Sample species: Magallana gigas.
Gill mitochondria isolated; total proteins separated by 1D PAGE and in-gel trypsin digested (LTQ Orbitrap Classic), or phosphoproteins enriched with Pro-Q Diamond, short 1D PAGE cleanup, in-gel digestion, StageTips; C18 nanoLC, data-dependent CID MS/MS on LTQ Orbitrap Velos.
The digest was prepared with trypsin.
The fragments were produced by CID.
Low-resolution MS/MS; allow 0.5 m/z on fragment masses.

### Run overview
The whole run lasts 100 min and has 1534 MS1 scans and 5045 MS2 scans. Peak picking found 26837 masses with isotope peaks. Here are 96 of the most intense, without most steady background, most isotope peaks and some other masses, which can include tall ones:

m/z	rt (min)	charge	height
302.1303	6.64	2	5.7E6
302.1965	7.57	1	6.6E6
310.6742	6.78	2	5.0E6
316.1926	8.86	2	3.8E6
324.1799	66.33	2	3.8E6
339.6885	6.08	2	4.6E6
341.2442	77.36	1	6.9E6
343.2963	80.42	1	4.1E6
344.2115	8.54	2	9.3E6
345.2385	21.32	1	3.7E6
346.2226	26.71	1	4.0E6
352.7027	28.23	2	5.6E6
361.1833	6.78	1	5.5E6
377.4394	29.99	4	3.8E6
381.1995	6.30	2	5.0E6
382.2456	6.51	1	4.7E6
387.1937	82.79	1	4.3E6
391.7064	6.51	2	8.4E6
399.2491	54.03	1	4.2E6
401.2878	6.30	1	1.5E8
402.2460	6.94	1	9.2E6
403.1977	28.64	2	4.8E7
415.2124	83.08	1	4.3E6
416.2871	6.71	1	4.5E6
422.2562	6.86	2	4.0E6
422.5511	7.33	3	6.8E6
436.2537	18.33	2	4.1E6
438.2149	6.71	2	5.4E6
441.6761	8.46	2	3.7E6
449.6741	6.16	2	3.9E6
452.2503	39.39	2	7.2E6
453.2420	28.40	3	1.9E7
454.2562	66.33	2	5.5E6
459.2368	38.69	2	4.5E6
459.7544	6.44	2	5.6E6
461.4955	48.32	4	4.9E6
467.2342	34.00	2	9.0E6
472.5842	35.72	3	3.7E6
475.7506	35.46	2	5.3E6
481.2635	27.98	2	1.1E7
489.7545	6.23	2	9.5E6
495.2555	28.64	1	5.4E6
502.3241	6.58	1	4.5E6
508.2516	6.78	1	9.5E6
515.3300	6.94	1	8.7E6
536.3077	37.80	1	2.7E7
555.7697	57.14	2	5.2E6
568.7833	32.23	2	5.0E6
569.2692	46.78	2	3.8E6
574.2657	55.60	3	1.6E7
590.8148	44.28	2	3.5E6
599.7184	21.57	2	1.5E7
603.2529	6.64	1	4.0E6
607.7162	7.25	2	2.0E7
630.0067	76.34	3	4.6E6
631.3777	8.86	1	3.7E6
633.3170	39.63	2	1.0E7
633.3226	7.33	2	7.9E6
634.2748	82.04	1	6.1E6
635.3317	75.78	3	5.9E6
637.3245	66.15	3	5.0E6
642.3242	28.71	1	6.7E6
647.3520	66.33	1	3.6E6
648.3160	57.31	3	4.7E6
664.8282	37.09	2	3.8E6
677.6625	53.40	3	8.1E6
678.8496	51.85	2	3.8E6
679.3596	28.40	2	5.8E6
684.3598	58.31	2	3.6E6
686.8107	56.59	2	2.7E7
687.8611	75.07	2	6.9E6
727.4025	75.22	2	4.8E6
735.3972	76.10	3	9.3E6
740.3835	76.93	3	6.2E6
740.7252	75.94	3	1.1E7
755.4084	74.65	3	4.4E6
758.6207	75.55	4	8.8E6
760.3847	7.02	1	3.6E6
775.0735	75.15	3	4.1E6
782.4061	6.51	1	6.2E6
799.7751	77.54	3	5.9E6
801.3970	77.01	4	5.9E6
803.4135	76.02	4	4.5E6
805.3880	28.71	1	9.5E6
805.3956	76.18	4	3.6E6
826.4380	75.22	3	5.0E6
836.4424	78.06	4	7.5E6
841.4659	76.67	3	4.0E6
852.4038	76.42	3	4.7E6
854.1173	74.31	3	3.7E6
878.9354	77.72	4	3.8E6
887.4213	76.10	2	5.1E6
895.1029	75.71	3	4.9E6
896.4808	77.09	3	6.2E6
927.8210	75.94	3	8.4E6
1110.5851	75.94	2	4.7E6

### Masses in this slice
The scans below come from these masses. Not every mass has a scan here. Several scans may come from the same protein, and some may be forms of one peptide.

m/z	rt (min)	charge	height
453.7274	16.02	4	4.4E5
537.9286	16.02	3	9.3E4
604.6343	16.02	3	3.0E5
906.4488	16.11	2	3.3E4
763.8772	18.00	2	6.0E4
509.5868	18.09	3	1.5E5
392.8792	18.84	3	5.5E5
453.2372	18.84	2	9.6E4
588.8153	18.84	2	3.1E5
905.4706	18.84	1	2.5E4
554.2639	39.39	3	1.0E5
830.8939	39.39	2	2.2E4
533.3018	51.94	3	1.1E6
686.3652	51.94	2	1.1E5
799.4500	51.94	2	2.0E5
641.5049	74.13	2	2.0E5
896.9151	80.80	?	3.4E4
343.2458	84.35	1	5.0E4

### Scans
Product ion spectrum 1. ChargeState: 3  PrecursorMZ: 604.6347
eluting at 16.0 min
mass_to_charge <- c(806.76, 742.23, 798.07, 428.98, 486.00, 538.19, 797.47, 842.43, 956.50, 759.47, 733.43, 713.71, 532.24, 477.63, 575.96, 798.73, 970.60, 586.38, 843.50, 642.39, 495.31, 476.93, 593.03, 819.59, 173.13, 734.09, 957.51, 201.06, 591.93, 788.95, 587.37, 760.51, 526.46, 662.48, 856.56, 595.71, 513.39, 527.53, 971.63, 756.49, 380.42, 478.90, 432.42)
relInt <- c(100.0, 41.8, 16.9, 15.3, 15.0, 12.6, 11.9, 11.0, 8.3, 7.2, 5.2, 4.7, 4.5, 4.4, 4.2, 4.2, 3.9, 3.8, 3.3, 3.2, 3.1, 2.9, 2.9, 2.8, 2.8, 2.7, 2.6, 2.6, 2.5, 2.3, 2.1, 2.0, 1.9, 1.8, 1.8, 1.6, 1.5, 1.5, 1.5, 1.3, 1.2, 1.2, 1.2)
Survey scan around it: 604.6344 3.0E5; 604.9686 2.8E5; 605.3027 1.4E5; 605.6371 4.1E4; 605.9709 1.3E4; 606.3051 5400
Peak labels: 759.47 (y6) | 428.98 (y7 2+ +P) | 970.60 (y8 +N) | 486.00 (y8 2+) | 591.93 (y10 2+ +PD) | 713.71 (y12 2+ +SR) | 742.23 (y13 2+ +G) | 806.76 (y14 2+ +E) | 538.19 (y14 3+) | 201.06 (b2 +SL) | 842.43 (b8) | 956.50 (b9 +N) | 819.59 (b15 2+) | 476.93 (y8-H2O 2+) | 797.47 (y14-H2O 2+) | 173.13 (a2) | 760.51 (y6 isotope) | 843.50 (b8 isotope) | 957.51 (b9 isotope) | 971.63 (y8 isotope)
Interpretation: SLEGSRPDNPPTEKER (near certain, 99%)

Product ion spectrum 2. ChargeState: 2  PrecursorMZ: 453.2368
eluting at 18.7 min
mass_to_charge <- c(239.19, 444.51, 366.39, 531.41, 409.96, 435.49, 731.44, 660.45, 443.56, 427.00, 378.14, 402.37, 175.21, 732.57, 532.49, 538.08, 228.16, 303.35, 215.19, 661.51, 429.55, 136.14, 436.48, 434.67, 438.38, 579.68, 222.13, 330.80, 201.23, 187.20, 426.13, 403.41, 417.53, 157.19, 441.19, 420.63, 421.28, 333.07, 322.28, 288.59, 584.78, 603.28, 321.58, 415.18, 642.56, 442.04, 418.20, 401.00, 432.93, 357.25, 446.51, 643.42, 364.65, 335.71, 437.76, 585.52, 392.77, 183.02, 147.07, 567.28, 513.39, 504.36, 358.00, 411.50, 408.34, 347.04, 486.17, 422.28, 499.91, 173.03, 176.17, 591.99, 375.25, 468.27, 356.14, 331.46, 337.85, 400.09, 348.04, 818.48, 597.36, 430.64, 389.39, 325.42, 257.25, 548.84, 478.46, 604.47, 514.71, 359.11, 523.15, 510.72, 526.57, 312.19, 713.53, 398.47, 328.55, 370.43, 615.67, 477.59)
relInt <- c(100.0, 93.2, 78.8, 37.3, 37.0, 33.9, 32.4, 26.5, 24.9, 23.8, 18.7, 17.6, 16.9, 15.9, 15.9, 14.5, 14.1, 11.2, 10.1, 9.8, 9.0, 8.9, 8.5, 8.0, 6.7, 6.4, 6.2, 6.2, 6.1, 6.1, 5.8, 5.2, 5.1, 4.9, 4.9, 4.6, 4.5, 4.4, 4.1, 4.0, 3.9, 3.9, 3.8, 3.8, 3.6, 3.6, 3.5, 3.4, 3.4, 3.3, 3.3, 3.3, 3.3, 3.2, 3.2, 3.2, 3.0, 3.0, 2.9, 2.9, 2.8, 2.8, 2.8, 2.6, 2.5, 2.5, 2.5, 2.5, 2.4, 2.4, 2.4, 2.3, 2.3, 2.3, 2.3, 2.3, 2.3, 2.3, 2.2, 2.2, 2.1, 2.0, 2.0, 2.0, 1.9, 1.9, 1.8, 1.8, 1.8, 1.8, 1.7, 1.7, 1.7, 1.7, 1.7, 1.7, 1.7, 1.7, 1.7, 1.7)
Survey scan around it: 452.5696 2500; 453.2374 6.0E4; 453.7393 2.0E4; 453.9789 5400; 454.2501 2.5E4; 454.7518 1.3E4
Peak labels: 303.35 (y2 +KR) | 402.37 (y3 +V) | 531.41 (y4 +E) | 660.45 (y5 +E) | 731.44 (y6 +A) | 818.48 (y7 +S) | 409.96 (y7 2+) | 375.25 (b4) | 504.36 (b5 +E) | 603.28 (b6 +V) | 513.39 (y4-H2O) | 228.16 (b3-H2O) | 147.07 (a2) | 175.21 (y1 or b2) | 366.39 (y6 2+ or b7 2+) | 444.51 (precursor-H2O 2+) | 403.41 (y3 isotope) | 532.49 (y4 isotope) | 604.47 (b6 isotope) | 661.51 (y5 isotope) | 732.57 (y6 isotope)
Interpretation: SSAEEVKR (near certain, 99%)

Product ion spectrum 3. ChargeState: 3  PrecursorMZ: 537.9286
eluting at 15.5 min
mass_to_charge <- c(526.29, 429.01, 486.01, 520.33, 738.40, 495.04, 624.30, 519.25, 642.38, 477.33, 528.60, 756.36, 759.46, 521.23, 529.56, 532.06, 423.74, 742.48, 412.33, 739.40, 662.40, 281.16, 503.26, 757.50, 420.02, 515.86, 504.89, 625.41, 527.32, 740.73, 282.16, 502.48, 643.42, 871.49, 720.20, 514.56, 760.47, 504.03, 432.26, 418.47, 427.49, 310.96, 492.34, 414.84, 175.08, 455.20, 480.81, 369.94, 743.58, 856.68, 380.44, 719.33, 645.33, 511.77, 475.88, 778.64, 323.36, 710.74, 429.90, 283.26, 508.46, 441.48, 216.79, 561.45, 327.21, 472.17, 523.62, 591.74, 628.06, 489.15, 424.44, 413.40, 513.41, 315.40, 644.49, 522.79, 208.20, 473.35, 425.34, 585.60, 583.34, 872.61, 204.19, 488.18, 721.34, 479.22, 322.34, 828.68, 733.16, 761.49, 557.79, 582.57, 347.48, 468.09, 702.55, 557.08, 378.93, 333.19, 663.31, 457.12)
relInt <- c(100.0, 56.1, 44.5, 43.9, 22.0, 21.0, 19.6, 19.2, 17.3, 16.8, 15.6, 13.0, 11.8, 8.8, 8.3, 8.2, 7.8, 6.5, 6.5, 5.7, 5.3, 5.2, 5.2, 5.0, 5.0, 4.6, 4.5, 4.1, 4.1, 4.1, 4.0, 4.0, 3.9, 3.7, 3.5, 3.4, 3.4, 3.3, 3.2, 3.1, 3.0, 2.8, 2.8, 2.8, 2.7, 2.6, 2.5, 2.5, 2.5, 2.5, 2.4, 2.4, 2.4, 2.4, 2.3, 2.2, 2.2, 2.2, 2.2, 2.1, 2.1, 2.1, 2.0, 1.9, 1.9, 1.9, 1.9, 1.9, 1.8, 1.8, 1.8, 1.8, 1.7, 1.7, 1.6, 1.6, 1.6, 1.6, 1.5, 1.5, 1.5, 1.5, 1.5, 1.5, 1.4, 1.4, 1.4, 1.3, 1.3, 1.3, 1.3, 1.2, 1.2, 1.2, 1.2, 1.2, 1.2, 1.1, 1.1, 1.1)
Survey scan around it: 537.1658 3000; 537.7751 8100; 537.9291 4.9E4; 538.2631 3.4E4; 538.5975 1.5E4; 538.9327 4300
Relative to scan 1, this peptide measures about 200.12 Da lighter. The two peak together, so the shorter may have broken off the longer in the ion source. The peaks in common include scan 1's y6, y7 2+ and y8 2+. Shifted by that mass: scan 1's b8 to 642.38 (b6 here), b9 to 756.36 (b7 here).
Peak labels: 175.08 (y1 +R) | 432.26 (y3 +KE) | 662.40 (y5 +TE) | 759.46 (y6 +P) | 429.01 (y7 2+ +P) | 486.01 (y8 2+ +N) | 495.04 (y13 3+) | 642.38 (b6) | 756.36 (b7 +N) | 526.29 (b10 2+ +PPT) | 624.30 (b6-H2O) | 738.40 (b7-H2O) | 532.06 (precursor-H2O 3+) | 625.41 (b6-H2O isotope) | 643.42 (b6 isotope) | 663.31 (y5 isotope) | 739.40 (b7-H2O isotope) | 757.50 (b7 isotope) | 760.47 (y6 isotope)
Interpretation: EGSRPDNPPTEKER (near certain, 99%)

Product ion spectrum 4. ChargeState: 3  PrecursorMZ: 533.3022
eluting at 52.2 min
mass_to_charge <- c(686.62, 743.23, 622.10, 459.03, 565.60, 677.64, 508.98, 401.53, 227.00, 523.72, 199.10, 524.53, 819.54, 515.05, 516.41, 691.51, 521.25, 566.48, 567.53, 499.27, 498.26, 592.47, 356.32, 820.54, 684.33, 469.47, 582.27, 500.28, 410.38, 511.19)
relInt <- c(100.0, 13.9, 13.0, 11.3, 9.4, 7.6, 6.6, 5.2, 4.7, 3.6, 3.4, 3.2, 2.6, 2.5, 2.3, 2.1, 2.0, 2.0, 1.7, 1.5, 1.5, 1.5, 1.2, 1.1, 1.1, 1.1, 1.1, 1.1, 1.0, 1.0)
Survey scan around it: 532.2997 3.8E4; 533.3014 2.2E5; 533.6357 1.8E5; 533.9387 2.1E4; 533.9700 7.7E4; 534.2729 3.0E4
Peak labels: 516.41 (y4) | 508.98 (y8 2+) | 565.60 (y9 2+ +L) | 622.10 (y10 2+ +L) | 686.62 (y11 2+ +E) | 743.23 (y12 2+ +L) | 677.64 (y11-H2O 2+)
Interpretation: ILELLNEKENNIR (near certain, 99%)

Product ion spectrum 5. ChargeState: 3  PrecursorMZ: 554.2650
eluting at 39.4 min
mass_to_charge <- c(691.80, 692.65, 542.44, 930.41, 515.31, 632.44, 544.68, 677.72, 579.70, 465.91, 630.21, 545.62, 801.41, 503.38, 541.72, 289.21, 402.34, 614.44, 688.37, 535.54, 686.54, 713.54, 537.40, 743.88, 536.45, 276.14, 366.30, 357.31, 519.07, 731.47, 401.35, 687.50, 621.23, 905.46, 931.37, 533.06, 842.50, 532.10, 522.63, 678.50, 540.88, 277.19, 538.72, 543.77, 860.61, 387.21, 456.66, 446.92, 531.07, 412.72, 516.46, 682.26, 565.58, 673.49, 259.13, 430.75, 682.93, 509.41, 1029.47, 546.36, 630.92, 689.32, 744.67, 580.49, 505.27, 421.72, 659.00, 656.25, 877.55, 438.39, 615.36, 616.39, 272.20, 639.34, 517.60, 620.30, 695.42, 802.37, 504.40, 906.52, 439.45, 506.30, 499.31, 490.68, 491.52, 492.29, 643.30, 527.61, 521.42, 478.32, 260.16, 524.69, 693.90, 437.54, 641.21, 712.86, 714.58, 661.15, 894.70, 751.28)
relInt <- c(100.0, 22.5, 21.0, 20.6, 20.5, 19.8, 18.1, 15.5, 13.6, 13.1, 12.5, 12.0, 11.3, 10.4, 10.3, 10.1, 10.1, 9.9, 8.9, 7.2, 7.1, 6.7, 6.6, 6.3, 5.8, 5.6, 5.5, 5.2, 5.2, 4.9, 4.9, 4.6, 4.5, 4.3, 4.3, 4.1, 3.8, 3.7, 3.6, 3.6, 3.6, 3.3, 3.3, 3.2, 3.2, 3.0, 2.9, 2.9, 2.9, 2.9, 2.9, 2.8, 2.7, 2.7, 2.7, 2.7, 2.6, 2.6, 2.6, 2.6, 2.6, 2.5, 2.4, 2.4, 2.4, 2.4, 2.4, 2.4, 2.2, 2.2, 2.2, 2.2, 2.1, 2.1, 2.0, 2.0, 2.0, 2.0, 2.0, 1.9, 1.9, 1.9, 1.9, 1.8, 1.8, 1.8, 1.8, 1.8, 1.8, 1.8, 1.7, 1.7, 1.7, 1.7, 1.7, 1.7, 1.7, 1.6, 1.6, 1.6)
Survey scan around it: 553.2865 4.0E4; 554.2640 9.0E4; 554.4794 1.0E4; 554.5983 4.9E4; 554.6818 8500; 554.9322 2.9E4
Peak labels: 289.21 (y2 +NR) | 402.34 (y3 +L) | 503.38 (y4 +T) | 632.44 (y5 +E) | 731.47 (y6 +V) | 860.61 (y7 +E) | 544.68 (y9 2+ +DI) | 688.37 (b6) | 801.41 (b7 +I) | 930.41 (b8 +E) | 465.91 (b8 2+) | 1029.47 (b9 +V) | 515.31 (b9 2+) | 579.70 (b10 2+ +E) | 630.21 (b11 2+ +T) | 272.20 (y2-NH3) | 614.44 (y5-H2O) | 504.40 (y4 isotope) | 689.32 (b6 isotope) | 802.37 (b7 isotope) | 931.37 (b8 isotope)
Interpretation: RGDDEDIEVETLNR (near certain, 99%)

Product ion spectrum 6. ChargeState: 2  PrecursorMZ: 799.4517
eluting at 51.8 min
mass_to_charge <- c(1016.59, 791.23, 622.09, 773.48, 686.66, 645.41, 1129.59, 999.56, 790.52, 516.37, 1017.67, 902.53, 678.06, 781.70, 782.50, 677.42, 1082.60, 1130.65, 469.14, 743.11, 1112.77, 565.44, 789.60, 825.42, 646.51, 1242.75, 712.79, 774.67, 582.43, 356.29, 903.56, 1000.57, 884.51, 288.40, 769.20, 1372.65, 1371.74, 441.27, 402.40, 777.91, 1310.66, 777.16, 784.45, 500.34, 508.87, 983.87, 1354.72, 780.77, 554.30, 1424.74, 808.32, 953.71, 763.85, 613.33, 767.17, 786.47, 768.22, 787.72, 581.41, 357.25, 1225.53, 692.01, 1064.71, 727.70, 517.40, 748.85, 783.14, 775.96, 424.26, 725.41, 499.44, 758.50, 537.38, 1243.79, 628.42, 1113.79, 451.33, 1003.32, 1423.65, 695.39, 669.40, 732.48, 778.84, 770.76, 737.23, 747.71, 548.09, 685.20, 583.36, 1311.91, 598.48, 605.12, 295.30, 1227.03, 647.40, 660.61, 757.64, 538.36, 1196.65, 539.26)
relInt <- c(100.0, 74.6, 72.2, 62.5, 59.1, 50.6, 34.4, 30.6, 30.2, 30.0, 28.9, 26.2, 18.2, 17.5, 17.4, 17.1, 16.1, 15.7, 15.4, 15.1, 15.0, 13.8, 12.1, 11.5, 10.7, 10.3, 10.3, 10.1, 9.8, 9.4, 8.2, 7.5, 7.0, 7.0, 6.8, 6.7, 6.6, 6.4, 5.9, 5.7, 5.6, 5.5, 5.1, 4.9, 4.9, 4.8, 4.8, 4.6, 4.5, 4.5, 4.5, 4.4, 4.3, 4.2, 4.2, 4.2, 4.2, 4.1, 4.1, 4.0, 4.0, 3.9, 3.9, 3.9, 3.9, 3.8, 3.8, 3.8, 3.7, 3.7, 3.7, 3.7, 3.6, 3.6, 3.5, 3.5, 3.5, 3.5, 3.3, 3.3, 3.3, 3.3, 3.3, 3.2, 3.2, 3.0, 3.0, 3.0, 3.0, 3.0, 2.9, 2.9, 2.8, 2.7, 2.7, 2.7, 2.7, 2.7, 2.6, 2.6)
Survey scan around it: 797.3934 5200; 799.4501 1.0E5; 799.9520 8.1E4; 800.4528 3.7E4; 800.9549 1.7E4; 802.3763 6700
Same neutral mass as scan 4, at another charge and at about the same time. Shared peaks include that scan's y4, y10 2+, y11 2+ and y12 2+.
Peak labels: 402.40 (y3 +NIR) | 516.37 (y4 +N) | 645.41 (y5 +E) | 773.48 (y6 +K) | 902.53 (y7 +E) | 1016.59 (y8 +N) | 1129.59 (y9 +L) | 1242.75 (y10 +L) | 622.09 (y10 2+) | 1371.74 (y11 +E) | 686.66 (y11 2+) | 743.11 (y12 2+ +L) | 356.29 (b3 +ILE) | 582.43 (b5 +LL) | 825.42 (b7 +NE) | 953.71 (b8 +K) | 1082.60 (b9 +E) | 1196.65 (b10 +N) | 1310.66 (b11 +N) | 628.42 (y5-NH3) | 884.51 (y7-H2O) | 999.56 (y8-NH3) | 1354.72 (y11-NH3) | 677.42 (y11-H2O 2+) | 451.33 (b4-H2O) | 1064.71 (b9-H2O) | 441.27 (a4) | 565.44 (y9 2+ or b5-NH3) | 790.52 (precursor-H2O 2+) | 517.40 (y4 isotope) | 583.36 (b5 isotope) | 646.51 (y5 isotope) | 774.67 (y6 isotope) | 903.56 (y7 isotope) | 1000.57 (y8-NH3 isotope) | 1017.67 (y8 isotope) | 1130.65 (y9 isotope) | 1243.79 (y10 isotope) | 1372.65 (y11 isotope)
Interpretation: ILELLNEKENNIR (near certain, 99%)

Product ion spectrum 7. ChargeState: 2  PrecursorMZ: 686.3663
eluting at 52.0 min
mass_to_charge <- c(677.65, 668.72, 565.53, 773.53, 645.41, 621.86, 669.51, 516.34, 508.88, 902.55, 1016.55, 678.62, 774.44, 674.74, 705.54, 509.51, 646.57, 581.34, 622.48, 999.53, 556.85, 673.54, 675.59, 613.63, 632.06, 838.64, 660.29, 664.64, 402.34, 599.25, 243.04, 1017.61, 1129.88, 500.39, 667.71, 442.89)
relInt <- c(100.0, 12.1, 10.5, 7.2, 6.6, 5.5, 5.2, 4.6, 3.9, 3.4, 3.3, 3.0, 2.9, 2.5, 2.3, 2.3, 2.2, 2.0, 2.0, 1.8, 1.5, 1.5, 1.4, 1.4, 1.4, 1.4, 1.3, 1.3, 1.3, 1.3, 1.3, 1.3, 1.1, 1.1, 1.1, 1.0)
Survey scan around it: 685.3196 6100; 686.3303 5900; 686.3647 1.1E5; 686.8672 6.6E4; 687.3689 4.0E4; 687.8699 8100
Compared with scan 4, the neutral mass is about 226.17 Da lighter. The two peak together, so the shorter may have broken off the longer in the ion source. Shared peaks include scan 4's y4, y8 2+, y9 2+ and y10 2+.
Peak labels: 402.34 (y3 +NIR) | 516.34 (y4 +N) | 645.41 (y5 +E) | 773.53 (y6 +K) | 902.55 (y7 +E) | 1016.55 (y8 +N) | 508.88 (y8 2+) | 565.53 (y9 2+ +L) | 621.86 (y10 2+ +L) | 581.34 (b5-H2O) | 677.65 (precursor-H2O 2+) | 646.57 (y5 isotope) | 774.44 (y6 isotope) | 1017.61 (y8 isotope)
Interpretation: ELLNEKENNIR (near certain, 99%)

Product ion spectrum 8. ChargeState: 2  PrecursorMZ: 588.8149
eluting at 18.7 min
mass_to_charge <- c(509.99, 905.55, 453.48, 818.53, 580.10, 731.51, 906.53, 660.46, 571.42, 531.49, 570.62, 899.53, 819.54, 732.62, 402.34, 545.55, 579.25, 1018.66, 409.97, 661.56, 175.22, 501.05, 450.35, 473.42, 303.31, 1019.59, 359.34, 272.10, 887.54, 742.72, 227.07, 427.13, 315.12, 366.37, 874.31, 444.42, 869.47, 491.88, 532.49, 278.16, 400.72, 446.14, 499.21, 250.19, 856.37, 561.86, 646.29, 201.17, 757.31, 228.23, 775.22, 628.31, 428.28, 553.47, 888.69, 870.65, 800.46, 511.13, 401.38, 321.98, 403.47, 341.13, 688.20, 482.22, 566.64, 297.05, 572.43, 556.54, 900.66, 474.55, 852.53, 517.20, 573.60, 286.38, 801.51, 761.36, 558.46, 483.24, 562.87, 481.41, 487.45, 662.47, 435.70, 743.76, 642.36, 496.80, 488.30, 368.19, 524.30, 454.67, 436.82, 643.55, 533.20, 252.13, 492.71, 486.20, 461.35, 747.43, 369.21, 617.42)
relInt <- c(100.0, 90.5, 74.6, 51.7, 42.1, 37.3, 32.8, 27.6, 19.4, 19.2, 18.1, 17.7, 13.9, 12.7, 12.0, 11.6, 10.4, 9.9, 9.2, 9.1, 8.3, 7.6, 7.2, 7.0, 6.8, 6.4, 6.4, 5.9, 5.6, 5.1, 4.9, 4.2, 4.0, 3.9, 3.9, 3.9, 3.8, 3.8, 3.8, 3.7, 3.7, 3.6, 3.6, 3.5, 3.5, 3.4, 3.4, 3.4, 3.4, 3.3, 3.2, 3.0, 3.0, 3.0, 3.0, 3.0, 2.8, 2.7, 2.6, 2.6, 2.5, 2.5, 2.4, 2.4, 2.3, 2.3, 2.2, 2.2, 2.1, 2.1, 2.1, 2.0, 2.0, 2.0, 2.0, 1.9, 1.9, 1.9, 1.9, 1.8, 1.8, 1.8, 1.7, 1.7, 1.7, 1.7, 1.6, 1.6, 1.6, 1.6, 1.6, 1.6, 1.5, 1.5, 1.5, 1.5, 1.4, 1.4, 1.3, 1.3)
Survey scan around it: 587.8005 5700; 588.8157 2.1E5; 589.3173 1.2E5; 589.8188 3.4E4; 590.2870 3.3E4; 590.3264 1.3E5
Relative to scan 2, the neutral mass is about 271.16 Da heavier. The two peak together, so the shorter may have broken off the longer in the ion source. The peaks in common include that scan's y2, y3, y4, y5, y6, y7 and y7 2+. Shifted by that mass: that scan's b4 to 646.29 (b7 here).
Peak labels: 175.22 (y1 +R) | 303.31 (y2 +K) | 402.34 (y3 +V) | 531.49 (y4 +E) | 660.46 (y5 +E) | 731.51 (y6 +A) | 818.53 (y7 +S) | 409.97 (y7 2+) | 905.55 (y8 +S) | 453.48 (y8 2+) | 1018.66 (y9 +I) | 509.99 (y9 2+) | 545.55 (y10 2+ +A) | 359.34 (b4) | 646.29 (b7 +SAE) | 800.46 (y7-H2O) | 887.54 (y8-H2O) | 628.31 (b7-H2O) | 580.10 (precursor-H2O 2+) | 403.47 (y3 isotope) | 532.49 (y4 isotope) | 661.56 (y5 isotope) | 732.62 (y6 isotope) | 819.54 (y7 isotope) | 888.69 (y8-H2O isotope) | 906.53 (y8 isotope) | 1019.59 (y9 isotope)
Interpretation: SAISSAEEVKR (near certain, 99%)

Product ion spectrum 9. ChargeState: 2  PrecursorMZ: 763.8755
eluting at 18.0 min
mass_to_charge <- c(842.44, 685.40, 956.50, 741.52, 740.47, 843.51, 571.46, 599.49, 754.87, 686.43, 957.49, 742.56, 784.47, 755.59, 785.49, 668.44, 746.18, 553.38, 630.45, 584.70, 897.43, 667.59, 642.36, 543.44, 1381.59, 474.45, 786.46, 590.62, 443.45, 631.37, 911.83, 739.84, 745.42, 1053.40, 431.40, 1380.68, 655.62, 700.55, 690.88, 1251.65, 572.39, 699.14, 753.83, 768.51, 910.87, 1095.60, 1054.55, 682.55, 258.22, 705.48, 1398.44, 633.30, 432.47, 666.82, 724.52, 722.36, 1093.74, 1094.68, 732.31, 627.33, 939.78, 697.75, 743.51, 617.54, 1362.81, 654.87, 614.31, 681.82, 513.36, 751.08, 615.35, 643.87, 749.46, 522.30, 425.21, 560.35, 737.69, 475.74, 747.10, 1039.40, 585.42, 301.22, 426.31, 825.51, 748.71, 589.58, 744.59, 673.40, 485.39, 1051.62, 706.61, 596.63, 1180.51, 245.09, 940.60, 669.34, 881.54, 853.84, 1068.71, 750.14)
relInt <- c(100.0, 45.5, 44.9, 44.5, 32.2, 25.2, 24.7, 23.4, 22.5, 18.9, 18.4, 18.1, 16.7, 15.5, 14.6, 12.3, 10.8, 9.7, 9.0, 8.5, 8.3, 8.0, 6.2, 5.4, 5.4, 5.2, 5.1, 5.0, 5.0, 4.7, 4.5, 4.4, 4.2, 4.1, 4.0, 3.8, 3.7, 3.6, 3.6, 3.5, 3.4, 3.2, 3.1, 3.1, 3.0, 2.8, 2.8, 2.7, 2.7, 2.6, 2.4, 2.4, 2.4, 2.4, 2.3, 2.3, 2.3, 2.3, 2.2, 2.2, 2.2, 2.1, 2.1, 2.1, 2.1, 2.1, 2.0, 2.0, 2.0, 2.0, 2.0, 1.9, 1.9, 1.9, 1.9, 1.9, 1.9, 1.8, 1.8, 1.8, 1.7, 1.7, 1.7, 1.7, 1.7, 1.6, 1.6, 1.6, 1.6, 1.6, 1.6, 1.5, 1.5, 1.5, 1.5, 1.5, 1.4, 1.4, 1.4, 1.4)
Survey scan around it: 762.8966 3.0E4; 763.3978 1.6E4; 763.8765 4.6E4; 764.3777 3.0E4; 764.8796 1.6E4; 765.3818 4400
Against scan 1, the neutral mass is about 285.15 Da lighter. Recurring here: that scan's b8 and b9. Shifted by that mass, divided by the ion's charge: that scan's y8 to 685.40 (y6 here), y13 2+ to 599.49 (y11 2+ here).
Peak labels: 571.46 (y5) | 685.40 (y6 +N) | 897.43 (y8 +PD) | 599.49 (y11 2+ +GSR) | 630.45 (b6) | 842.44 (b8 +PD) | 956.50 (b9 +N) | 1251.65 (b12 +PPT) | 1380.68 (b13 +E) | 258.22 (y2-H2O) | 553.38 (y5-H2O) | 668.44 (y6-NH3) | 1362.81 (b13-H2O) | 754.87 (precursor-H2O 2+) | 572.39 (y5 isotope) | 631.37 (b6 isotope) | 669.34 (y6-NH3 isotope) | 686.43 (y6 isotope) | 843.51 (b8 isotope) | 957.49 (b9 isotope)
Interpretation: SLEGSRPDNPPTEK (near certain, 99%)

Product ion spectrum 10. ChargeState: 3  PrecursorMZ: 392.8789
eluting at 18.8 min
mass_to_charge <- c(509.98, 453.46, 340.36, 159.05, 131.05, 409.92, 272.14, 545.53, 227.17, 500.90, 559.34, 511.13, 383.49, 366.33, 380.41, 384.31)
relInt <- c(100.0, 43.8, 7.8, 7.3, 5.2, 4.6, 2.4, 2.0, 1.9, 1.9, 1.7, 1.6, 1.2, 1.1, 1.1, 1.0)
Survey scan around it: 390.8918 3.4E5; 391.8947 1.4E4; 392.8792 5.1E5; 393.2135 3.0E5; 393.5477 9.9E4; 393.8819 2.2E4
The same neutral mass as scan 8, at another charge and at about the same time. The peaks in common include scan 8's y7 2+, y8 2+ and y9 2+.
Peak labels: 409.92 (y7 2+) | 453.46 (y8 2+ +S) | 509.98 (y9 2+ +I) | 340.36 (y9 3+) | 159.05 (b2 +SA) | 272.14 (b3 +I) | 131.05 (a2)
Interpretation: SAISSAEEVKR (near certain, 99%)

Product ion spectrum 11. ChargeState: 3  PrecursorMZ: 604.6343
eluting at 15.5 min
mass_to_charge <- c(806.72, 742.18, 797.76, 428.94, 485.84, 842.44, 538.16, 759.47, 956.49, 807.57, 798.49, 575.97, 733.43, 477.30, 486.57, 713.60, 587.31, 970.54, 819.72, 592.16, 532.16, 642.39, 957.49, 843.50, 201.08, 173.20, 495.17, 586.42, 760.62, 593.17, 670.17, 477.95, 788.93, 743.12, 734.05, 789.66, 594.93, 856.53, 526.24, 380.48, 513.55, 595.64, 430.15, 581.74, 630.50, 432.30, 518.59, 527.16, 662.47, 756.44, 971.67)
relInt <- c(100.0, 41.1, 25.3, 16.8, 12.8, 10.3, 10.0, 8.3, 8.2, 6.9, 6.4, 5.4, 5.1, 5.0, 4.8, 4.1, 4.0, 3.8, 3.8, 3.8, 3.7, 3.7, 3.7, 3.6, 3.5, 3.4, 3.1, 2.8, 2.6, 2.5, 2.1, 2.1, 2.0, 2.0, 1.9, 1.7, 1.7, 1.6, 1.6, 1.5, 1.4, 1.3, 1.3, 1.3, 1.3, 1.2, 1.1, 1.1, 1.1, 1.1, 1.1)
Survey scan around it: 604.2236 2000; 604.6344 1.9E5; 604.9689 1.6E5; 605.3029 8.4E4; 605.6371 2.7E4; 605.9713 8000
The same precursor as scan 1. The peaks in common include that scan's y6, y7 2+, y8, y8 2+, y12 2+, y13 2+, y14 2+ and y14 3+.
Peak labels: 759.47 (y6) | 428.94 (y7 2+ +P) | 970.54 (y8 +N) | 485.84 (y8 2+) | 670.17 (y11 2+ +RPD) | 713.60 (y12 2+ +S) | 742.18 (y13 2+ +G) | 806.72 (y14 2+ +E) | 538.16 (y14 3+) | 201.08 (b2 +SL) | 842.44 (b8) | 956.49 (b9 +N) | 819.72 (b15 2+) | 173.20 (a2) | 797.76 (y14-H2O 2+ or y14-NH3 2+) | 760.62 (y6 isotope) | 843.50 (b8 isotope) | 957.49 (b9 isotope) | 971.67 (y8 isotope)
Interpretation: SLEGSRPDNPPTEKER (near certain, 99%)

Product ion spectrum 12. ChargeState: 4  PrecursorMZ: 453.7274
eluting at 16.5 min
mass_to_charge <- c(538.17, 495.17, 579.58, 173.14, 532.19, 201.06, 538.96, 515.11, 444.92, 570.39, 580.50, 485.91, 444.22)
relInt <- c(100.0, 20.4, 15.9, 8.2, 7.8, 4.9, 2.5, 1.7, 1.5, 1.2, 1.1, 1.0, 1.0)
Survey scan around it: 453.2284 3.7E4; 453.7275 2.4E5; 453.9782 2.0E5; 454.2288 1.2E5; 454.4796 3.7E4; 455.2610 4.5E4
Peak labels: 495.17 (y13 3+) | 538.17 (y14 3+ +E) | 201.06 (b2 +SL) | 173.14 (a2)
Interpretation: SLEGSRPDNPPTEKER (toss-up, 60%)

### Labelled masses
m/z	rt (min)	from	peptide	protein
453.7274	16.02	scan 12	SLEGSRPDNPPTEKER (uncertain)	Uncharacterized protein (A0A8W8N765), if the peptide is right
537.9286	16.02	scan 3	EGSRPDNPPTEKER	Uncharacterized protein (A0A8W8N765)
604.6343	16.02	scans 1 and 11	SLEGSRPDNPPTEKER	Uncharacterized protein (A0A8W8N765)
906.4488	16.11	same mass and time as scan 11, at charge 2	SLEGSRPDNPPTEKER	Uncharacterized protein (A0A8W8N765)
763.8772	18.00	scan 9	SLEGSRPDNPPTEK	Uncharacterized protein (A0A8W8N765)
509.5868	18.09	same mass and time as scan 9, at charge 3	SLEGSRPDNPPTEK	Uncharacterized protein (A0A8W8N765)
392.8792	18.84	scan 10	SAISSAEEVKR	Uncharacterized protein (A0A8W8N765)
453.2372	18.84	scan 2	SSAEEVKR	Uncharacterized protein (A0A8W8N765)
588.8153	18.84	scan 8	SAISSAEEVKR	Uncharacterized protein (A0A8W8N765)
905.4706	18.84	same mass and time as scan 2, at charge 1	SSAEEVKR	Uncharacterized protein (A0A8W8N765)
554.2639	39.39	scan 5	RGDDEDIEVETLNR	Uncharacterized protein (A0A8W8N765)
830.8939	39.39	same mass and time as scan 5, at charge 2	RGDDEDIEVETLNR	Uncharacterized protein (A0A8W8N765)
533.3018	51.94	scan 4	ILELLNEKENNIR	Uncharacterized protein (A0A8W8N765)
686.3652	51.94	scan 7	ELLNEKENNIR	Uncharacterized protein (A0A8W8N765)
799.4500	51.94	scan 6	ILELLNEKENNIR	Uncharacterized protein (A0A8W8N765)
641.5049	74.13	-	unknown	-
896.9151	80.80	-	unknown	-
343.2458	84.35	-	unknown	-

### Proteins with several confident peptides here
- Scans 1, 2, 3, 4, 5, 6, 7, 8, 9, 10 and 11: 8 peptides of Uncharacterized protein (A0A8W8N765, Magallana gigas). These scans cover residues 91-101, 133-146, 150-165 and 182-194 of its 256 residues. Scan 12 may belong here too.